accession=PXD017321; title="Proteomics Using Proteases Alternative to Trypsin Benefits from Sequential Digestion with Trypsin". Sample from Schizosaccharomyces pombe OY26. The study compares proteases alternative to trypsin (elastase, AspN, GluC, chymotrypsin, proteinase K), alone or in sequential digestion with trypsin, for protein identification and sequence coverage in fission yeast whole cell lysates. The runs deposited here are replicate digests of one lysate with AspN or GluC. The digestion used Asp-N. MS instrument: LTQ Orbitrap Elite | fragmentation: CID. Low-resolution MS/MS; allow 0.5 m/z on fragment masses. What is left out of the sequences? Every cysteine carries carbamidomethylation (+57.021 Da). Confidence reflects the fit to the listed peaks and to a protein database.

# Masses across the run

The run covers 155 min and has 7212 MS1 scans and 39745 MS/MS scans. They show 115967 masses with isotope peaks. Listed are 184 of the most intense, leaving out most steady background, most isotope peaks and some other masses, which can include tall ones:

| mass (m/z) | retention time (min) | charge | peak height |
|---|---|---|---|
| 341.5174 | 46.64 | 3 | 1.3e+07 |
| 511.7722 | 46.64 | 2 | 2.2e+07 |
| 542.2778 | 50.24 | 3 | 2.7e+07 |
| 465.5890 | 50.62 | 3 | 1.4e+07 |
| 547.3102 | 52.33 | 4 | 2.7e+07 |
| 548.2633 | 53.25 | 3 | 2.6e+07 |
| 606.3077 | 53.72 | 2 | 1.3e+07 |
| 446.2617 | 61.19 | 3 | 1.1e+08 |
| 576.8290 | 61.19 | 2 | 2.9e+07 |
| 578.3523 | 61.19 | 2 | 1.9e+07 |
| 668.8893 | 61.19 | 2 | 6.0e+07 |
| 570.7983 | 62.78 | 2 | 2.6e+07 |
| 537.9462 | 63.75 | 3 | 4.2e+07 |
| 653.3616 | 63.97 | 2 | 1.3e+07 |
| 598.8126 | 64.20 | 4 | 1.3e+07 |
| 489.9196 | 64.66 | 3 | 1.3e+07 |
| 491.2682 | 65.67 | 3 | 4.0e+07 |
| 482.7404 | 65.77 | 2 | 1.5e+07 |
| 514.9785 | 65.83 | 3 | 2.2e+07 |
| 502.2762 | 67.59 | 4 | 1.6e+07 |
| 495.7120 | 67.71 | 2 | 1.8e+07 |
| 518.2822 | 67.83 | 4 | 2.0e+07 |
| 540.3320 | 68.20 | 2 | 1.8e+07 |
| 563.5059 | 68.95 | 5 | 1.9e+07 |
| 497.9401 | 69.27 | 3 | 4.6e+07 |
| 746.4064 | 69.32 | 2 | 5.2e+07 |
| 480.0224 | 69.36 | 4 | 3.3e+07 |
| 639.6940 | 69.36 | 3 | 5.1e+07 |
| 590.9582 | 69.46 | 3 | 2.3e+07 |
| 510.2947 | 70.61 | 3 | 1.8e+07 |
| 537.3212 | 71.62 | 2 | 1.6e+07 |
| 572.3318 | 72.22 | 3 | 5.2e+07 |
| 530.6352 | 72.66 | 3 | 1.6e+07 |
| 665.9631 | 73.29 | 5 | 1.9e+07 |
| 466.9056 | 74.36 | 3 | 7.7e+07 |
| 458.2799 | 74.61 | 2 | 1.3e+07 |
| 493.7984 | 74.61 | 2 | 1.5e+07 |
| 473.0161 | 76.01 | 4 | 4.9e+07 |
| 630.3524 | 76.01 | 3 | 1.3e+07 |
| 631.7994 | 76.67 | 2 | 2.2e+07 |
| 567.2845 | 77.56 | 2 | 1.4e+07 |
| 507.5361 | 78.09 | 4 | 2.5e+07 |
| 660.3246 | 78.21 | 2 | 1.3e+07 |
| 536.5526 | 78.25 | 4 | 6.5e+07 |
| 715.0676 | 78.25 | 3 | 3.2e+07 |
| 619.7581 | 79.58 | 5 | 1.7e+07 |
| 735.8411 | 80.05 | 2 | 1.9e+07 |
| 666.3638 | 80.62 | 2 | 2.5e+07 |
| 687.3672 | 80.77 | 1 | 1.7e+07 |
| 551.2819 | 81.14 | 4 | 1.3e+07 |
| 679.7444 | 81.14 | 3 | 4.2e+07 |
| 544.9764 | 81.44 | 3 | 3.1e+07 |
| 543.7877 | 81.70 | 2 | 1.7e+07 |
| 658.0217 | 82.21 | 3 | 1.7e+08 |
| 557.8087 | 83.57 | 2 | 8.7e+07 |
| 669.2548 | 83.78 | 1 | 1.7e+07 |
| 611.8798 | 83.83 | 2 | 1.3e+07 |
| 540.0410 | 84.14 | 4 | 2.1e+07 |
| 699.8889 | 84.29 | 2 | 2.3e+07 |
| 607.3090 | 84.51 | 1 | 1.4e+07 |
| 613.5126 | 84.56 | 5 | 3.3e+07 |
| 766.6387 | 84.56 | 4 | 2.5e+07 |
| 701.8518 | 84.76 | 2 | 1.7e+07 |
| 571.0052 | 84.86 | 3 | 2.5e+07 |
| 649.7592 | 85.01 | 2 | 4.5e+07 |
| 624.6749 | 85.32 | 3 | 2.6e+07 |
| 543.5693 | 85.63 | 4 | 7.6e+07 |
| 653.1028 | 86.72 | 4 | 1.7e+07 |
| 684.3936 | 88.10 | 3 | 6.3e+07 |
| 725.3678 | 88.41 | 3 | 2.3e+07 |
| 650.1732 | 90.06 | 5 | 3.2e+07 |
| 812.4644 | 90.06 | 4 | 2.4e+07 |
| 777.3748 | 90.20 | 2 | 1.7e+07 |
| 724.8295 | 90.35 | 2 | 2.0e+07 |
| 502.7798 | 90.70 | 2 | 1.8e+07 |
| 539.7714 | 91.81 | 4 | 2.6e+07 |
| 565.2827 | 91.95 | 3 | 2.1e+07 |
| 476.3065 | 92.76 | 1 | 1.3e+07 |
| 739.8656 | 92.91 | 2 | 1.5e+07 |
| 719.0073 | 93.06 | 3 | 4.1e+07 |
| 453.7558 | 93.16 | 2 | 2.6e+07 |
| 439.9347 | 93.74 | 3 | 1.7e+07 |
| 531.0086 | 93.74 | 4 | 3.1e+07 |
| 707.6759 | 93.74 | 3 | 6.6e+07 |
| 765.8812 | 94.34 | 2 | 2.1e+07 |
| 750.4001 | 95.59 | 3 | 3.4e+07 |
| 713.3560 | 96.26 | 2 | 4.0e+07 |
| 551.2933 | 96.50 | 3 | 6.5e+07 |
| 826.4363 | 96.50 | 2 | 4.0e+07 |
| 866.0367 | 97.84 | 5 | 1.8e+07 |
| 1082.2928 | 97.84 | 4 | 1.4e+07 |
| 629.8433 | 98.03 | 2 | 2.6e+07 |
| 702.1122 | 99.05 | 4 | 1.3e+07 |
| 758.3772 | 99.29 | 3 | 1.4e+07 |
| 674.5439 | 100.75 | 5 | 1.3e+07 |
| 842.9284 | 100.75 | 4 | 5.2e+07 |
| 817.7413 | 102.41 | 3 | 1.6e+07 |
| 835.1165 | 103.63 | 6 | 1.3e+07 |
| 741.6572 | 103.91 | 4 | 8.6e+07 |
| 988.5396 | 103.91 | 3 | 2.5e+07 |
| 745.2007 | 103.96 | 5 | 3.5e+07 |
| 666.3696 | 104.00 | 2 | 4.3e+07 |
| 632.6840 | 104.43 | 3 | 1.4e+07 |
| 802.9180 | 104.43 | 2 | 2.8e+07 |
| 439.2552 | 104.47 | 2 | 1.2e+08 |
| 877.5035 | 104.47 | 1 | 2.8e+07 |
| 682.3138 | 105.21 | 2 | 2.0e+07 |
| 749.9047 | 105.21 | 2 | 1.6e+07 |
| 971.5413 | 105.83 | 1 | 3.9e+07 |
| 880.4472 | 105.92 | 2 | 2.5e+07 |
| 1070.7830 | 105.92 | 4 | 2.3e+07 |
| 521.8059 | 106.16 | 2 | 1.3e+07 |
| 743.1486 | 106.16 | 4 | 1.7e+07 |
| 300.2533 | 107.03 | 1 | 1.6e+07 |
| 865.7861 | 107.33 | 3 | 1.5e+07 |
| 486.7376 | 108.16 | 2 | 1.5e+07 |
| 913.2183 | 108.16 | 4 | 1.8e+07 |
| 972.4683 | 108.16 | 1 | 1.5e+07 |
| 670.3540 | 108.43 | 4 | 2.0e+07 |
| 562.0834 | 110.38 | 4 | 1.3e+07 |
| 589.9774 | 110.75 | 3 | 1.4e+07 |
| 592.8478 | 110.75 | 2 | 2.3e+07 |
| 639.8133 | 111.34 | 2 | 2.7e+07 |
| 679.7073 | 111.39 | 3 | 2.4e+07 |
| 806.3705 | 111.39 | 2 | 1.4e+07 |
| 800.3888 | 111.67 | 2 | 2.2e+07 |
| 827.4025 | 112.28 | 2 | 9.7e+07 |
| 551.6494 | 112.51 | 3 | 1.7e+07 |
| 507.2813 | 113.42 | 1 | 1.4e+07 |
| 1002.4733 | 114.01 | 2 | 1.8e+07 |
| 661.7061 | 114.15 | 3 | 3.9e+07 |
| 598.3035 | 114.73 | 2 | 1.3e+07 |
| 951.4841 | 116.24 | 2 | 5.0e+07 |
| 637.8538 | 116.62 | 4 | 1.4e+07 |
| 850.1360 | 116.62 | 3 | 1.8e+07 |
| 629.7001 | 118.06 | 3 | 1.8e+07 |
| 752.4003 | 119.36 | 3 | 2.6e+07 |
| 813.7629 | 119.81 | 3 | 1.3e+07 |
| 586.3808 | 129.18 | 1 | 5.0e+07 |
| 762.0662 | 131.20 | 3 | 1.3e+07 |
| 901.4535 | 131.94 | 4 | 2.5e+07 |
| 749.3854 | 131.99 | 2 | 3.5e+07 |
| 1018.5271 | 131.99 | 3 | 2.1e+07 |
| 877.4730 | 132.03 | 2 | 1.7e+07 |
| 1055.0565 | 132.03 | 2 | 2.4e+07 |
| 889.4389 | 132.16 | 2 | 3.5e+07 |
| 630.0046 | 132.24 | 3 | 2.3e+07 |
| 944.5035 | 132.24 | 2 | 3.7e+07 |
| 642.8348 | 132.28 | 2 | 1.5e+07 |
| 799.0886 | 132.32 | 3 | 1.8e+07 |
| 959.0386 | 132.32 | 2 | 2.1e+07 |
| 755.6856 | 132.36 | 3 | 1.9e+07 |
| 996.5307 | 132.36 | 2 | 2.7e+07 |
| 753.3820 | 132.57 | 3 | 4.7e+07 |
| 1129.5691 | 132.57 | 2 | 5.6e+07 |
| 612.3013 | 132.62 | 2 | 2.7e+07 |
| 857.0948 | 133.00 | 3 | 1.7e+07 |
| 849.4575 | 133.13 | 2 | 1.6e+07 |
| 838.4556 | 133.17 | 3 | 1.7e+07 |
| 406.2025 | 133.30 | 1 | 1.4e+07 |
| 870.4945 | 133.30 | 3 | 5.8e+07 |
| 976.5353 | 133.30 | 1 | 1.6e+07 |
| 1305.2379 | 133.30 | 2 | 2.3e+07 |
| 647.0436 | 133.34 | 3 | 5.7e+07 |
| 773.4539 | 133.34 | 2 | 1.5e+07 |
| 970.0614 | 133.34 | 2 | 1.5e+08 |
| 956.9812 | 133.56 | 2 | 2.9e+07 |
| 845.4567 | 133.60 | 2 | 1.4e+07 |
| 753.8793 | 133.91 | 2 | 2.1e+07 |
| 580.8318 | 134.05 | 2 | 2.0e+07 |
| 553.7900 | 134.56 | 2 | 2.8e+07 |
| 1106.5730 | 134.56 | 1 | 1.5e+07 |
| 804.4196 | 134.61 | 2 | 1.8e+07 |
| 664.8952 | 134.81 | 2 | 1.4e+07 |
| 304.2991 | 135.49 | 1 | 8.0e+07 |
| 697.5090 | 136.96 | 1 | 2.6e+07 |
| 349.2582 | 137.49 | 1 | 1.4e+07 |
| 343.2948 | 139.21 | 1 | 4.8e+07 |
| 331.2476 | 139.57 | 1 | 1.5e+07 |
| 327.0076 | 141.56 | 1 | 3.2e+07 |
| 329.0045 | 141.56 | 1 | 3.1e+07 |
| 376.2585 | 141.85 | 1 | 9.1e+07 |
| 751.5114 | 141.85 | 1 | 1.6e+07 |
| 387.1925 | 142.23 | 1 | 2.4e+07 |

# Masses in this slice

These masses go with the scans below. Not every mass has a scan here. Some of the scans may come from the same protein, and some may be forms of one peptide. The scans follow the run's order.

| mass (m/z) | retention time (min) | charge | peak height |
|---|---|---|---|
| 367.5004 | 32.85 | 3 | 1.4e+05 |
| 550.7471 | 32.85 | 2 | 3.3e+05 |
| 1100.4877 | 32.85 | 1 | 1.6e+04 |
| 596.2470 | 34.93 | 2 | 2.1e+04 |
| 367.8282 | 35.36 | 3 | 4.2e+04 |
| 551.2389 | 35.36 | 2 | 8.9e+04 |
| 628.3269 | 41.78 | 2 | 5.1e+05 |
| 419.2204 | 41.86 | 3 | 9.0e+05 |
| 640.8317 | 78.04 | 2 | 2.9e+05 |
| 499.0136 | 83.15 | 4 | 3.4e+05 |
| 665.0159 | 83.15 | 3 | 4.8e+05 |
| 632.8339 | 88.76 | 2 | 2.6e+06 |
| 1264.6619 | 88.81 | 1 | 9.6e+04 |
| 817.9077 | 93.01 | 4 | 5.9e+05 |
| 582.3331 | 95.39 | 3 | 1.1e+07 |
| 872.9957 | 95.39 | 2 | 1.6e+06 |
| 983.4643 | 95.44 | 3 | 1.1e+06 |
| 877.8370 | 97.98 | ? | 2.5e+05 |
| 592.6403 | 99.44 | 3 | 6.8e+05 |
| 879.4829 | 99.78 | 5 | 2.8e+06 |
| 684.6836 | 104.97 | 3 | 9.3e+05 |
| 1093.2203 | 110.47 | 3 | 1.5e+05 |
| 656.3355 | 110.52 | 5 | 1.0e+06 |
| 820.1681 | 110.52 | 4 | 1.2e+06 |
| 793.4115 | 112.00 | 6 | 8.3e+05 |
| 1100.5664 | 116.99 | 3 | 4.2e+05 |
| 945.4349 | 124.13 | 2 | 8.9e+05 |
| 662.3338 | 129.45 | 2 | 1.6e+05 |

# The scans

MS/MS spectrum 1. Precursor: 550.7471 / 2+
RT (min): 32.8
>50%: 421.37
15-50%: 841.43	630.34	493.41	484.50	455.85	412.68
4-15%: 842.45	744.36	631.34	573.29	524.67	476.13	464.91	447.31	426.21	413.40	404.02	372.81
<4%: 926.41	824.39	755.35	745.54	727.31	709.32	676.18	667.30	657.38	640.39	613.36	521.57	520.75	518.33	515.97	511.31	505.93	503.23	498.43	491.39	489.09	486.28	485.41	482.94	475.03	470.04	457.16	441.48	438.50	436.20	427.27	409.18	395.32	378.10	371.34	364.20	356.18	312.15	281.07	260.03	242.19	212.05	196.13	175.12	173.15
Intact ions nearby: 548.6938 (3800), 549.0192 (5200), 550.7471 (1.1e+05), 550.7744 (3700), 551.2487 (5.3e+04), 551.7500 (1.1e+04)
Candidate: DGSPNGFNHR - firm
Protein: Glutamine synthetase (gln1, Q09179)
Fragment annotation: 421.37 = y7^2 | 493.41 = y9^2 | 484.50 = y9-18^2 | 630.34 = y5 | 841.43 = y7 | 455.85 = y8-18^2 | 464.91 = y8^2 | 426.21 = y3 | 744.36 = y6 | 631.34 = y5 13C | 842.45 = y7 13C | 573.29 = y4 | 372.81 = y6^2 | 312.15 = y2 | 260.03 = b3 | 745.54 = y6 13C | 427.27 = y3 13C | 824.39 = y7-17 | 175.12 = y1 | 613.36 = y5-17 | 657.38 = b7-18

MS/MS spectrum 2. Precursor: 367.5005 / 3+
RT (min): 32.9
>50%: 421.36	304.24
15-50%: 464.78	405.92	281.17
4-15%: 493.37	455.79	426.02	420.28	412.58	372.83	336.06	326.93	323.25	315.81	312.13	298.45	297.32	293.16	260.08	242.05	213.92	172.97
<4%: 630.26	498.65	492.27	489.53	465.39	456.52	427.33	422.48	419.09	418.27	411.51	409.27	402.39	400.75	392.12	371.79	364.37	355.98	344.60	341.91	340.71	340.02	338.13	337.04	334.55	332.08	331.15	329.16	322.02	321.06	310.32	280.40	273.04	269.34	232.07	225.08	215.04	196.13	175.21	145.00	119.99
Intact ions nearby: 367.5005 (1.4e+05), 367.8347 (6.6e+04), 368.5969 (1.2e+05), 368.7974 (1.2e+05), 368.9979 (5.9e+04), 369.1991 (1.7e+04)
Same neutral mass as scan 1, at another charge and at about the same time. The peaks in common include scan 1's b3, y1, y2, y3, y6^2, y7^2, y8^2 and y9^2.
Candidate: DGSPNGFNHR - firm
Protein: Glutamine synthetase (gln1, Q09179)
Fragment annotation: 421.36 = y7^2 | 304.24 = y8-18^3 | 464.78 = y8^2 | 281.17 = y7^3 | 426.02 = y3 | 260.08 = b3 | 455.79 = y8-18^2 | 315.81 = y5^2 | 372.83 = y6^2 | 242.05 = b3-18 | 493.37 = y9^2 | 312.13 = y2 | 172.97 = b2 | 232.07 = a3 | 145.00 = a2 | 175.21 = y1 | 338.13 = b7^2

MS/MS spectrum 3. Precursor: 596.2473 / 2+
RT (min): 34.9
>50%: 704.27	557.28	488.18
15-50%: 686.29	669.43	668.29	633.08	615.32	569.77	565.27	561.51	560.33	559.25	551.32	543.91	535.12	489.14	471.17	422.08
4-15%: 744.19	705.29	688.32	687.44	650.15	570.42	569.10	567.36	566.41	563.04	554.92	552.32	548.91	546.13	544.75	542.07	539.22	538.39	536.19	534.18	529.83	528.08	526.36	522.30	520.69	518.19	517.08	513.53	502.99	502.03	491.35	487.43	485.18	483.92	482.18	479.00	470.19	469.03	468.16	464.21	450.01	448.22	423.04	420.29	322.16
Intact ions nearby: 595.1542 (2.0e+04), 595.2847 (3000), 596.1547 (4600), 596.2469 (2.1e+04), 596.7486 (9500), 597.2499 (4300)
Candidate: DGSSTGQAPGNNS - good
Protein: Glutamine synthetase (gln1, Q09179)
Fragment annotation: 488.18 = y5 | 704.27 = b8 | 559.25 = y6 | 686.29 = b8-18 | 471.17 = y5-17 | 489.14 = y5 13C | 615.32 = b7-18 | 705.29 = b8 13C | 470.19 = y5-18 | 448.22 = b5 | 744.19 = y8 | 420.29 = a5

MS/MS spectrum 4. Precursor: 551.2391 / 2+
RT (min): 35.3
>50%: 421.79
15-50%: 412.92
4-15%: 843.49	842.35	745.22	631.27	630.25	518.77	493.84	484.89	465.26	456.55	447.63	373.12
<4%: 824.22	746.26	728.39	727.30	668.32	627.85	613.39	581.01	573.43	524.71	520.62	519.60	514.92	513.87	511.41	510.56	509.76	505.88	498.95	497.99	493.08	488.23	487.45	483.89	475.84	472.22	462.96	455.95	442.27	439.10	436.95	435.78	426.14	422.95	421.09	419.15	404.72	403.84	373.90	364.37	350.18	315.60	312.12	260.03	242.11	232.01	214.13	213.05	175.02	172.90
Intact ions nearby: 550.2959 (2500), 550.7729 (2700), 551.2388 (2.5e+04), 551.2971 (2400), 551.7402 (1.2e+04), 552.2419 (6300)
Relative to scan 2, the neutral mass is about 0.98 Da heavier. Shared peaks include scan 2's b3, y3, y5^2, y6^2, y7^2, y8^2 and y9^2.
Candidate: DGSPN(deam)GFNHR - firm
Protein: Glutamine synthetase (gln1, Q09179)
Fragment annotation: 421.79 = y7^2 | 493.84 = y9^2 | 630.25 = y5 | 484.89 = y9-18^2 | 842.35 = y7 | 745.22 = y6 | 465.26 = y8^2 | 843.49 = y7 13C | 631.27 = y5 13C | 373.12 = y6^2 | 426.14 = y3 | 746.26 = y6 13C | 315.60 = y5^2 | 260.03 = b3 | 727.30 = y6-18 | 573.43 = y4

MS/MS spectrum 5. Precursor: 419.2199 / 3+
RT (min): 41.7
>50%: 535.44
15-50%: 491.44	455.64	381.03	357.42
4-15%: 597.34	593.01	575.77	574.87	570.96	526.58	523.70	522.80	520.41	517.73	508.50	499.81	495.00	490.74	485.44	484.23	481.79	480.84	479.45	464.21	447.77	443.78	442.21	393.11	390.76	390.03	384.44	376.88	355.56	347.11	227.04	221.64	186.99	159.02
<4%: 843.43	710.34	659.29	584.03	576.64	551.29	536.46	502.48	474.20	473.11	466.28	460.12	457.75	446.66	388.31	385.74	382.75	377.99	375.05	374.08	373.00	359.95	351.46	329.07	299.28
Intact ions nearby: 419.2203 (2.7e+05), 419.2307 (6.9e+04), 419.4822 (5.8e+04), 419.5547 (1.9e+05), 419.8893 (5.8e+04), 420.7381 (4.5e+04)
Candidate: DACAKLLEKHA - firm
Protein: Glutamine synthetase (gln1, Q09179)
Fragment annotation: 535.44 = y9^2 | 455.64 = y8^2 | 381.03 = y10^3 | 357.42 = y9^3 | 526.58 = y9-18^2 or y9-17^2 | 159.02 = a2 | 484.23 = y4 | 227.04 = y2 | 570.96 = y10^2 | 186.99 = b2 | 597.34 = y5 | 347.11 = b3 | 659.29 = b6 | 329.07 = b3-18 | 710.34 = y6

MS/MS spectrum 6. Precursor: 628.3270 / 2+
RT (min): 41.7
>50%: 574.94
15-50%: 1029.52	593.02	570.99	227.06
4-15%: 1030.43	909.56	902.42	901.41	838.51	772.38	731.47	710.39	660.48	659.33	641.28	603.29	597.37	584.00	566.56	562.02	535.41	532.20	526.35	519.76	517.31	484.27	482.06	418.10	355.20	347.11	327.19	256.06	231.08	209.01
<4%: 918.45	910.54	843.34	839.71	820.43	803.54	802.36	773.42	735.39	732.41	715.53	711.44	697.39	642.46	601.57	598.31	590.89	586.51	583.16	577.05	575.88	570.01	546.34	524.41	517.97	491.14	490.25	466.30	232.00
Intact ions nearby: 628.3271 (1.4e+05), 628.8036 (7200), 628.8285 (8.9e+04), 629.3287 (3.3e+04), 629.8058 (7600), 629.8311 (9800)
The same neutral mass as scan 5, in a different charge state and at about the same time. Shared peaks include scan 5's b3, b6, y2, y4, y5, y6, y9^2 and y10^2.
Candidate: DACAKLLEKHA - firm
Protein: Glutamine synthetase (gln1, Q09179)
Fragment annotation: 574.94 = b10-18^2 | 570.99 = y10^2 | 227.06 = y2 | 1029.52 = b9 | 901.41 = b8 | 710.39 = y6 | 535.41 = y9^2 | 584.00 = b10^2 | 597.37 = y5 | 347.11 = b3 | 659.33 = b6 | 772.38 = b7 | 838.51 = y7 | 418.10 = b4 | 484.27 = y4 | 1030.43 = b9 13C | 209.01 = y2-18 | 902.42 = b8 13C | 909.56 = y8 | 641.28 = b6-18 | 660.48 = b6 13C | 355.20 = y3 | 839.71 = y7 13C | 711.44 = y6 13C | 910.54 = y8 13C | 466.30 = y4-18 | 773.42 = b7 13C | 820.43 = y7-18 | 598.31 = y5 13C | 642.46 = b6-18 13C | 546.34 = b5

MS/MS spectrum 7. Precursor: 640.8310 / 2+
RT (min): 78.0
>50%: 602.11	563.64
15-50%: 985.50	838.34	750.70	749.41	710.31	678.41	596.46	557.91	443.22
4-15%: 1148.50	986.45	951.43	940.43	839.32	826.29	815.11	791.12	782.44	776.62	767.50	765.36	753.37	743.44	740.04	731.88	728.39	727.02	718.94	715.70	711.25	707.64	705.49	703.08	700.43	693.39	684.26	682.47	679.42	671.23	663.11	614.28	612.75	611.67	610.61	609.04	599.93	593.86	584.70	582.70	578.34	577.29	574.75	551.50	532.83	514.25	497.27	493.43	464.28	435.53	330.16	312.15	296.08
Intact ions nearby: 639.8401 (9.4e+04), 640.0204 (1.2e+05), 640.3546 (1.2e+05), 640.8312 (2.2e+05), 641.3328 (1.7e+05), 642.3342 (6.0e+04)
Candidate: DTLLKPVAM(ox)YN - firm
Protein: Glutamine synthetase (gln1, Q09179)
Fragment annotation: 710.31 = y6 | 838.34 = y7 | 749.41 = b7-18 | 443.22 = b4 or y3 | 985.50 = b9 | 312.15 = b3-18 | 767.50 = b7 | 711.25 = y6 13C | 296.08 = y2 | 839.32 = y7 13C | 330.16 = b3 | 951.43 = y8 | 986.45 = b9 13C | 514.25 = y4 | 532.83 = y9^2

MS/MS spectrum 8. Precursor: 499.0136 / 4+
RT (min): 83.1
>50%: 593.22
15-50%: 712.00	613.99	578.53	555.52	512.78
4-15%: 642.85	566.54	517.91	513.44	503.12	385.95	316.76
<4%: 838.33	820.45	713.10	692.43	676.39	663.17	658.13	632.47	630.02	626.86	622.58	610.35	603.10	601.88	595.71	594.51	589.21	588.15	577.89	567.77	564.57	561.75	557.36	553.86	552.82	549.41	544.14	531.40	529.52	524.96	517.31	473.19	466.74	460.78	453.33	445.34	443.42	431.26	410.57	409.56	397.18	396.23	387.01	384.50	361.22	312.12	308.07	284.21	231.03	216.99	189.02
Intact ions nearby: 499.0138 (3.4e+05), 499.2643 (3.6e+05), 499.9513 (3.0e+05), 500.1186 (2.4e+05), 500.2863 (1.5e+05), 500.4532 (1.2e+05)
Candidate: DTLLKPVAMYNDPFRRG - firm
Protein: Glutamine synthetase (gln1, Q09179)
Fragment annotation: 593.22 = y15^3 | 555.52 = y14^3 | 512.78 = y8^2 | 712.00 = y12^2 | 578.53 = y9^2 | 613.99 = y10^2 | 316.76 = y5^2 | 216.99 = b2 | 312.12 = b3-18 | 189.02 = a2 | 431.26 = y7^2 | 838.33 = b8 | 517.31 = y4-18

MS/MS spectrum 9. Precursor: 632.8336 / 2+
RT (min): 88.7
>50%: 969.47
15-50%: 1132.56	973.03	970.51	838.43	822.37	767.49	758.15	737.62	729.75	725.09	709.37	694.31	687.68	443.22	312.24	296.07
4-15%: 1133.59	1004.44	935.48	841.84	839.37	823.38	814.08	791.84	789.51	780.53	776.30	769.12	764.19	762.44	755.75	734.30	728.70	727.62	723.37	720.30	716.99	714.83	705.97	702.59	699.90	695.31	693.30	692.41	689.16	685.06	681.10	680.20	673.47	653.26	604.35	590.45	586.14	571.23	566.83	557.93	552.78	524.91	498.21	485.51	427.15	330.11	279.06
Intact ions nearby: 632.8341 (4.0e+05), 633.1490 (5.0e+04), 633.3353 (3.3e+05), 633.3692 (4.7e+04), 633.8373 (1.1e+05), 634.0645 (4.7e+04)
Relative to scan 7, the neutral mass is about 15.99 Da lighter. The peaks in common include that scan's b3, b7 and y2. Moved by the same mass: that scan's b9 to 969.47, y4 to 498.21, y6 to 694.31, y7 to 822.37, y8 to 935.48.
Candidate: DTLLKPVAMYN - firm
Protein: Glutamine synthetase (gln1, Q09179)
Fragment annotation: 969.47 = b9 | 694.31 = y6 | 822.37 = y7 | 1132.56 = b10 | 296.07 = y2 | 767.49 = b7 | 970.51 = b9 13C | 838.43 = b8 | 443.22 = b4 | 312.24 = b3-18 | 935.48 = y8 | 330.11 = b3 | 524.91 = y9^2 | 1133.59 = b10 13C | 279.06 = y2-17 | 427.15 = y3 | 695.31 = y6 13C | 498.21 = y4 | 823.38 = y7 13C | 839.37 = b8 13C | 571.23 = b5

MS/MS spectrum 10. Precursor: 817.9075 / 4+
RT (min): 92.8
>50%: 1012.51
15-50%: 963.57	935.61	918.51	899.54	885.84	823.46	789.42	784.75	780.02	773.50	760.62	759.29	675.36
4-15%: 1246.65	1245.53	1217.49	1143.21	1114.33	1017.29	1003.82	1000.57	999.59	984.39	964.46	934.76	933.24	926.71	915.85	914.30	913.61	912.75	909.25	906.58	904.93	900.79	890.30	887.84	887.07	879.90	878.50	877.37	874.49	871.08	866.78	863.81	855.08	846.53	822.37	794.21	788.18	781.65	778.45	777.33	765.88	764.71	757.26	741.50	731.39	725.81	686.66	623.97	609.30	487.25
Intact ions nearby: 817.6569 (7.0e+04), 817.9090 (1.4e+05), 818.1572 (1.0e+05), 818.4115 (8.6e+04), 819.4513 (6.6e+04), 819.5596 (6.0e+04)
Candidate: DRPFGWPKGGFPGPQGPFYCGVGTGRVFAR isolated at M+1 - fair / DRPFGWPKGGFPGPQ(deam)GPFYCGVGTGRVFAR - speculative
The 1 Da shift has two readings: isotope or deamidation.
Protein: Glutamine synthetase (gln1, Q09179)
Fragment annotation, taking the likeliest candidate: 789.42 = y7-17 | 675.36 = y19^3 | 963.57 = y18^2 or b18^2 | 759.29 = b6 | 822.37 = y15^2 | 846.53 = y8-17 | 1245.53 = b11 | 1246.65 = b11 13C | 984.39 = b8 | 1114.33 = y21^2 | 731.39 = a6

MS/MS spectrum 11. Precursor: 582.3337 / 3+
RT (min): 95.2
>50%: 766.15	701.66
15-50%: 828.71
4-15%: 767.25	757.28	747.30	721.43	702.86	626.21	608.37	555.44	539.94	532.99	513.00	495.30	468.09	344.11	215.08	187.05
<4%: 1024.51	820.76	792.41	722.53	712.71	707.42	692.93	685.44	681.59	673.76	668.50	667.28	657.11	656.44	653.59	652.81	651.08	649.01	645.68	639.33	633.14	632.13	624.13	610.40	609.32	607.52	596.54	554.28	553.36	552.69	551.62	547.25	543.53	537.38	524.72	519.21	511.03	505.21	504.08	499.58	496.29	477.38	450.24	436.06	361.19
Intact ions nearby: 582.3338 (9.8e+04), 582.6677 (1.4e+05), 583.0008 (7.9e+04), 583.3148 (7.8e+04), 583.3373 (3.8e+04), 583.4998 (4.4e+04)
Candidate: DVEPLLSKAAILNKYA - firm
Protein: Glutamine synthetase (gln1, Q09179)
Fragment annotation: 701.66 = y13^2 | 766.15 = y14^2 | 828.71 = b15^2 | 608.37 = y5 | 626.21 = b12^2 | 721.43 = y6 | 187.05 = a2 | 757.28 = y14-18^2 or y14-17^2 | 747.30 = b14^2 | 539.94 = y10^2 | 495.30 = y4 | 344.11 = b3 | 215.08 = b2 | 667.28 = b6 | 609.32 = y5 13C | 722.53 = y6 13C | 1024.51 = b10 | 596.54 = y11^2 | 792.41 = y7

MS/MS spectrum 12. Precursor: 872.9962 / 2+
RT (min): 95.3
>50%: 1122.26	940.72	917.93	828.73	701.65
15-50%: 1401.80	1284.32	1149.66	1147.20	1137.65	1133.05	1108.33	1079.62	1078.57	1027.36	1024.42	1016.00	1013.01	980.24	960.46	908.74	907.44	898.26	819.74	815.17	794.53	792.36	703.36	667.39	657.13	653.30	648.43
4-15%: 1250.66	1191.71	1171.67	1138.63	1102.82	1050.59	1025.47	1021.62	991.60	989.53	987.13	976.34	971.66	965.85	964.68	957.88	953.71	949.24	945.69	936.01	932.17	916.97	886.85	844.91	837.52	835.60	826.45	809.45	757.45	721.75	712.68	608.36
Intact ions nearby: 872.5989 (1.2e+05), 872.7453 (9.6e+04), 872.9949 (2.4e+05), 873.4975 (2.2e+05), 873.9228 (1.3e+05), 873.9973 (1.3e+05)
Same neutral mass as scan 11, at another charge and at about the same time. The peaks in common include that scan's b6, b10, b15^2, y5, y7 and y13^2.
Candidate: DVEPLLSKAAILNKYA - firm
Protein: Glutamine synthetase (gln1, Q09179)
Fragment annotation: 828.73 = b15^2 | 701.65 = y13^2 | 1078.57 = y10 | 1137.65 = b11 | 1024.42 = b10 | 1401.80 = y13 | 667.39 = b6 | 703.36 = y6-18 | 1079.62 = y10 13C | 792.36 = y7 | 1025.47 = b10 13C | 1138.63 = b11 13C | 1250.66 = b12 | 1191.71 = y11 | 608.36 = y5 | 991.60 = y9

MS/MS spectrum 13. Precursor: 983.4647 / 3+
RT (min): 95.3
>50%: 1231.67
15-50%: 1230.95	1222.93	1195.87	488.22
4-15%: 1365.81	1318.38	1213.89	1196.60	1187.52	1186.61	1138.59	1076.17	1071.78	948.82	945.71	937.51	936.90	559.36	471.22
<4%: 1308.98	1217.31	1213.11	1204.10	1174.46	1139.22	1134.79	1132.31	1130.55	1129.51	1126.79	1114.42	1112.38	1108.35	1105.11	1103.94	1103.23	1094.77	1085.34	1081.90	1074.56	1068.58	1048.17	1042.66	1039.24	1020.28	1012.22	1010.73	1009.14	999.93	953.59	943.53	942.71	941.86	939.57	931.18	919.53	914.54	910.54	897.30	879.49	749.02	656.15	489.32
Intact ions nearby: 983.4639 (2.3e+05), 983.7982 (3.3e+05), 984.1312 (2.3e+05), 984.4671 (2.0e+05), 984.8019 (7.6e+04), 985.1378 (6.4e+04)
Candidate: DAKPSSIDQLRVWNFDGSSTGQAPGNNS - good
Protein: Glutamine synthetase (gln1, Q09179)
Fragment annotation: 1195.87 = b22^2 | 1222.93 = b23-17^2 | 488.22 = y5 | 1230.95 = b23^2 | 559.36 = y6 | 1103.23 = b20^2 | 489.32 = y5 13C | 879.49 = b15^2 | 1009.14 = b18^2

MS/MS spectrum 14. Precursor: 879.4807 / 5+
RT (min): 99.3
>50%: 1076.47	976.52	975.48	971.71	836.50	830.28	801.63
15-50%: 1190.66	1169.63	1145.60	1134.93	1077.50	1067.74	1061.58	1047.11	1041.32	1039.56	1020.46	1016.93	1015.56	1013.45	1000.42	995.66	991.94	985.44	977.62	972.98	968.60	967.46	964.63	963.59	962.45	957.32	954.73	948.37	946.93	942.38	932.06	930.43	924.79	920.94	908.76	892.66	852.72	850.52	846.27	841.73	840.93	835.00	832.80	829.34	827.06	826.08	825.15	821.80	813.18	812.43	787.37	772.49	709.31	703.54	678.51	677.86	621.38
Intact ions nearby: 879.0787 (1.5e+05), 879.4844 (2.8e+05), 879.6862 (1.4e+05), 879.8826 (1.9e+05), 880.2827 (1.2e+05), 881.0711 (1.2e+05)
Candidate: DEMGMGKTIQTIALLLSEPRGKPTLVVAPVVAIMQWKEEI isolated at M+1 - tentative
Protein: ATP-dependent helicase rhp16 (rhp16, P79051), if the peptide is right
Fragment annotation: 963.59 = y7 or b9 | 621.38 = b6 | 850.52 = b8

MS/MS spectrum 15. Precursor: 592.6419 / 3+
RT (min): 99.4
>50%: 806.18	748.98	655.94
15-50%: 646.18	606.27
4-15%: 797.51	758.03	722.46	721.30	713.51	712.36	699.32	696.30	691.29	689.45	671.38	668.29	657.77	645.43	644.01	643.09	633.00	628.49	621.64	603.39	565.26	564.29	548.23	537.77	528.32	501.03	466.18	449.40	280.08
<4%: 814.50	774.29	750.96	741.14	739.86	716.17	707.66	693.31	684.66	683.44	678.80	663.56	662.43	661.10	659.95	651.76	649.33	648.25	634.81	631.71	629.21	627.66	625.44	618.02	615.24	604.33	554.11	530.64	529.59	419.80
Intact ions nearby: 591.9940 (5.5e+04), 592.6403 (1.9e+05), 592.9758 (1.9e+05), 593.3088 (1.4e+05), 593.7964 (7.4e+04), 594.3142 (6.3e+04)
Candidate: DAKPSSIDQLRVWNF - firm
Protein: Glutamine synthetase (gln1, Q09179)
Fragment annotation: 806.18 = b14^2 | 748.98 = b13^2 | 655.94 = b12^2 | 606.27 = b11^2 | 721.30 = y5 | 466.18 = y3 | 280.08 = y2 | 699.32 = b7 | 814.50 = b8

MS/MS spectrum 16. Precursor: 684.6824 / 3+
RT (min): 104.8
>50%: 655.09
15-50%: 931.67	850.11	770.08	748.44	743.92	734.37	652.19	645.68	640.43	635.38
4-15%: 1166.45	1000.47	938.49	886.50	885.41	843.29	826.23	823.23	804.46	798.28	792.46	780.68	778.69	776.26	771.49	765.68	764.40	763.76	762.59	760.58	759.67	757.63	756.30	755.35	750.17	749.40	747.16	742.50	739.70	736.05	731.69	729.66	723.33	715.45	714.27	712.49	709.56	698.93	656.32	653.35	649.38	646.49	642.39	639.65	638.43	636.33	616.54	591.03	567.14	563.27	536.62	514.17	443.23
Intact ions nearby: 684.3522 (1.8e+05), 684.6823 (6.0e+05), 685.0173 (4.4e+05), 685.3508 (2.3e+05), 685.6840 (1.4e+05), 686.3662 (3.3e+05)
Candidate: DPFRRGDNILVLAACYTA - good
Protein: Glutamine synthetase (gln1, Q09179)
Fragment annotation: 655.09 = b17^3 | 850.11 = b15^2 | 931.67 = b16^2 | 770.08 = b14^2 | 734.37 = b13^2 | 642.39 = b11^2 | 698.93 = b12^2 | 514.17 = y4

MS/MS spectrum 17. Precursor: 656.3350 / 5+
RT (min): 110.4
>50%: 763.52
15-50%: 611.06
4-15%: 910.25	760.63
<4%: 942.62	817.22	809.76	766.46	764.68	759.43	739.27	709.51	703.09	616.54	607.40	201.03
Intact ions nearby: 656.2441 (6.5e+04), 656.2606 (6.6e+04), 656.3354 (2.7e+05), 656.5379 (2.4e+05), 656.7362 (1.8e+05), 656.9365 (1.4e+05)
Candidate: DLPQNGKVMAEYIWIDGFNHLRSKTMTL - tentative
Protein: Glutamine synthetase (gln1, Q09179), if the peptide is right
Fragment annotation: 760.63 = y13^2 | 910.25 = y15^2 | 817.22 = y14^2 | 703.09 = y12^2

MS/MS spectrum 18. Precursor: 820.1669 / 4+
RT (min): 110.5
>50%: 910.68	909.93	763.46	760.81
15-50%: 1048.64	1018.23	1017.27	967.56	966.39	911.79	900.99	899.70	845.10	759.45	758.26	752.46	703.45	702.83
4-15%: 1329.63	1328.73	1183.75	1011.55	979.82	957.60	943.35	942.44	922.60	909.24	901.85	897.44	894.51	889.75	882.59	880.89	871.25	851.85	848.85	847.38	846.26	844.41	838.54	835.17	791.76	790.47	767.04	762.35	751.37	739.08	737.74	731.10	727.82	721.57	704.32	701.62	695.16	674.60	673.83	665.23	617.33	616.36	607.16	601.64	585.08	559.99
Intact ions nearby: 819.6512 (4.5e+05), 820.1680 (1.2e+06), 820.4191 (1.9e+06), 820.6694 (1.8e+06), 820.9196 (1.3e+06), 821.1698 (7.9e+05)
Candidate: DLPQNGKVMAEYIWIDGFNHLRSKTMTL - good
Protein: Glutamine synthetase (gln1, Q09179)
Fragment annotation: 760.81 = y13^2 | 909.93 = y15^2 | 1017.27 = y26^3 | 702.83 = y12^2 | 942.44 = y24^3 | 1183.75 = b11 or y10-17 | 607.16 = y15^3 or b6-18 | 674.60 = y11^2 | 673.83 = b12^2

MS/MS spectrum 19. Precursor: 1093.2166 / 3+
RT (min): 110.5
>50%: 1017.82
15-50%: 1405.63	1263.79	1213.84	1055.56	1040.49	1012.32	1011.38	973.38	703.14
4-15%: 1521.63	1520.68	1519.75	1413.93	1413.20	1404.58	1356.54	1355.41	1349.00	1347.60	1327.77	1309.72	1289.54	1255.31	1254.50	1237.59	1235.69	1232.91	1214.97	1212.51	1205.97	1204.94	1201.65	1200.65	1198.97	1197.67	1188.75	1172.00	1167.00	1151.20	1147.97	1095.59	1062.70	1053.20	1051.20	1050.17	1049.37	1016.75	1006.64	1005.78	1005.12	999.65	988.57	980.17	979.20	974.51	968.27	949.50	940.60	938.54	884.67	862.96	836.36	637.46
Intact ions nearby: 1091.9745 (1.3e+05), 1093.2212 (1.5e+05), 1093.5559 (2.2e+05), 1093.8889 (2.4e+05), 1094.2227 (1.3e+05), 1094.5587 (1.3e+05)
Candidate: DLPQNGKVMAEYIWIDGFNHLRSKTMTL - good
Protein: Glutamine synthetase (gln1, Q09179)
Fragment annotation: 703.14 = y12^2 | 1213.84 = y20^2 | 1404.58 = y12 | 1413.20 = y24^2 | 1347.60 = y11 | 836.36 = y7 | 1519.75 = y13 | 1520.68 = y13 13C | 1200.65 = y10 | 949.50 = y8

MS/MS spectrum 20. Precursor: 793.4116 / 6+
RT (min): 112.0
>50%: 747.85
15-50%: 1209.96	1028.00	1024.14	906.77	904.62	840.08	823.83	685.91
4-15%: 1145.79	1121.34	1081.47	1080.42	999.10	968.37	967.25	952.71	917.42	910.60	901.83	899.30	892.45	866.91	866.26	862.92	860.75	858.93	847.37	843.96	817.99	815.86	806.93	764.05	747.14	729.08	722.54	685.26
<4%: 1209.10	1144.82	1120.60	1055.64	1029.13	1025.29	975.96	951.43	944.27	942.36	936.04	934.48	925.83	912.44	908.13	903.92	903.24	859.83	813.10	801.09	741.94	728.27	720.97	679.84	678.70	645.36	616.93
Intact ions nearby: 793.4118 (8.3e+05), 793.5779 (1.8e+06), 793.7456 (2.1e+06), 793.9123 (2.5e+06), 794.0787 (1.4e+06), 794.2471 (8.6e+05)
Candidate: no reliable match

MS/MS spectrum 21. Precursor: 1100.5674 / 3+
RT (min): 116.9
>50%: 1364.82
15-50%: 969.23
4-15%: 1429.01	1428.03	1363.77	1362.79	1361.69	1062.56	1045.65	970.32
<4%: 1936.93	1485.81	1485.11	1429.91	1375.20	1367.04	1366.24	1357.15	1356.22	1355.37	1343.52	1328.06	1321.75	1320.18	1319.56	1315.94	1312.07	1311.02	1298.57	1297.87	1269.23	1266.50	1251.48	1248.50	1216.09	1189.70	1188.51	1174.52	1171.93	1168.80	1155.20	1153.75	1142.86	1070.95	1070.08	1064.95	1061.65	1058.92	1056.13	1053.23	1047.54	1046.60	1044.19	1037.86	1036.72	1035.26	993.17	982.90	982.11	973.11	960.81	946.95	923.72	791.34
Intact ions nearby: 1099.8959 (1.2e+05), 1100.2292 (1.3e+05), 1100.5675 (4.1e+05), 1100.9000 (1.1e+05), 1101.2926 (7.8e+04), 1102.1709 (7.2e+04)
Candidate: DTLLKPVAMYNDPFRRGDNILVLAACYTA isolated at M+2 - good
Protein: Glutamine synthetase (gln1, Q09179)
Fragment annotation: 969.23 = y17^2 | 1045.65 = b18^2 | 1362.79 = y13-18 | 1361.69 = b12 | 1363.77 = y13-18 13C | 1266.50 = y22^2 | 1355.37 = y24-18^2 | 1061.65 = y28^3 | 1485.11 = y26^2

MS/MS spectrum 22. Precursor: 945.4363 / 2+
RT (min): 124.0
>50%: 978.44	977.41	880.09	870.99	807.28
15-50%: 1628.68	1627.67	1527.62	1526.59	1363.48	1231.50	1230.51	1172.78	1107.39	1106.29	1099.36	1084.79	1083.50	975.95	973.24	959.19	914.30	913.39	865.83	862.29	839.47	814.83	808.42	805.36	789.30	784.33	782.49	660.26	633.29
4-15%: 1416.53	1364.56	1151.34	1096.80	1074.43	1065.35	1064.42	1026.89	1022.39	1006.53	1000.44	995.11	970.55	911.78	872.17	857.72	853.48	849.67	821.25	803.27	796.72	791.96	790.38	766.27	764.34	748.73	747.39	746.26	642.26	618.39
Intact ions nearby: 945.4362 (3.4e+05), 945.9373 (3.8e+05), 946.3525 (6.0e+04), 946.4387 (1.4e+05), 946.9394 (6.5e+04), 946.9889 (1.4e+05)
Candidate: DKETWFGIEQEYTML - firm
Protein: Glutamine synthetase (gln1, Q09179)
Fragment annotation: 977.41 = b8 | 880.09 = b14^2 | 807.28 = b6 | 978.44 = b8 13C | 660.26 = b5 | 1526.59 = b12 | 1230.51 = y10 | 913.39 = y7 | 1231.50 = y10 13C | 1628.68 = y13-18 | 1363.48 = b11 | 1527.62 = b12 13C | 1627.67 = b13 | 914.30 = y7 13C | 808.42 = b6 13C | 784.33 = y6 | 789.30 = b6-18 | 1083.50 = y9 | 766.27 = y6-18 | 1364.56 = b11 13C | 1416.53 = y11 | 642.26 = b5-18

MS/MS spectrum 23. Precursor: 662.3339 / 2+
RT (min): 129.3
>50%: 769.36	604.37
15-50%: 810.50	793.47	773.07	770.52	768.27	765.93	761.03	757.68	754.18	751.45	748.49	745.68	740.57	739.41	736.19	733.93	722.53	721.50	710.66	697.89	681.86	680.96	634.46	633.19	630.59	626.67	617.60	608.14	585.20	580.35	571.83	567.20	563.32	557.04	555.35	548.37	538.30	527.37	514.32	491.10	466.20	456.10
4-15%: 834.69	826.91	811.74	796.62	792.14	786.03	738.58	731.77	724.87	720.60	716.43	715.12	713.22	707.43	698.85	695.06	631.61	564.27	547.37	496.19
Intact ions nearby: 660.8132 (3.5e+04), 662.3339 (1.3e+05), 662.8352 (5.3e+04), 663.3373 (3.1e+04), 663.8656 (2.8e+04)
Candidate: DNILVLAACYTA - good
Protein: Glutamine synthetase (gln1, Q09179)
Fragment annotation: 769.36 = y7 | 555.35 = b5 | 810.50 = b8 | 739.41 = b7 | 514.32 = y4 | 585.20 = y5 | 538.30 = b5-17 | 527.37 = a5 | 793.47 = b8-17 | 770.52 = y7 13C | 740.57 = b7 13C | 496.19 = y4-18

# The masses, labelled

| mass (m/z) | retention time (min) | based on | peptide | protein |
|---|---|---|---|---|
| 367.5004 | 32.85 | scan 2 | DGSPNGFNHR | gln1 |
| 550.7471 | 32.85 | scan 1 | DGSPNGFNHR | gln1 |
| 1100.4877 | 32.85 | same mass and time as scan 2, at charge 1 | DGSPNGFNHR | gln1 |
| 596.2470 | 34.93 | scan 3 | DGSSTGQAPGNNS | gln1 |
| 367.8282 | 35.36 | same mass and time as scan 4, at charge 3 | DGSPN(deam)GFNHR | gln1 |
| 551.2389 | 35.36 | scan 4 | DGSPN(deam)GFNHR | gln1 |
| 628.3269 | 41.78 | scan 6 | DACAKLLEKHA | gln1 |
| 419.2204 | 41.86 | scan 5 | DACAKLLEKHA | gln1 |
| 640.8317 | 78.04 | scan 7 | DTLLKPVAM(ox)YN | gln1 |
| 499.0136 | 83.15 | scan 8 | DTLLKPVAMYNDPFRRG | gln1 |
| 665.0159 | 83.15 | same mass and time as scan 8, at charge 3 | DTLLKPVAMYNDPFRRG | gln1 |
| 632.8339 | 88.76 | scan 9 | DTLLKPVAMYN | gln1 |
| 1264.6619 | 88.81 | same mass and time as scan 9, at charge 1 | DTLLKPVAMYN | gln1 |
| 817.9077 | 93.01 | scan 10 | DRPFGWPKGGFPGPQGPFYCGVGTGRVFAR isolated at M+1 (uncertain) | gln1 |
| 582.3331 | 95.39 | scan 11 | DVEPLLSKAAILNKYA | gln1 |
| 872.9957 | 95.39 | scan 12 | DVEPLLSKAAILNKYA | gln1 |
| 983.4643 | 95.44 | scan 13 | DAKPSSIDQLRVWNFDGSSTGQAPGNNS | gln1 |
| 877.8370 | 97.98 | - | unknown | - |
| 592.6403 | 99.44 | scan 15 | DAKPSSIDQLRVWNF | gln1 |
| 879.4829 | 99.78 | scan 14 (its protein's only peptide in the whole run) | DEMGMGKTIQTIALLLSEPRGKPTLVVAPVVAIMQWKEEI isolated at M+1 (uncertain) | rhp16, if the peptide is right (rests on one peptide) |
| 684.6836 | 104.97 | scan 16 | DPFRRGDNILVLAACYTA | gln1 |
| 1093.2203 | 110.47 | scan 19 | DLPQNGKVMAEYIWIDGFNHLRSKTMTL | gln1 |
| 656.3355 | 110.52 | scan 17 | DLPQNGKVMAEYIWIDGFNHLRSKTMTL (uncertain) | gln1, if the peptide is right |
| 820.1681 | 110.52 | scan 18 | DLPQNGKVMAEYIWIDGFNHLRSKTMTL | gln1 |
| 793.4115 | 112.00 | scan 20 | unknown | - |
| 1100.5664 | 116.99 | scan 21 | DTLLKPVAMYNDPFRRGDNILVLAACYTA isolated at M+2 | gln1 |
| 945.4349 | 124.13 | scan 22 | DKETWFGIEQEYTML | gln1 |
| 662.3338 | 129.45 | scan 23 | DNILVLAACYTA | gln1 |

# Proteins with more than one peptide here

- Scans 1, 2, 3, 4, 5, 6, 7, 8, 9, 10, 11, 12, 13, 15, 16, 18, 19, 21, 22 and 23: 14 peptides of Glutamine synthetase (gln1, Q09179). These scans cover residues 5-141 and 145-174 of its 359 residues. Scan 17 may belong here too.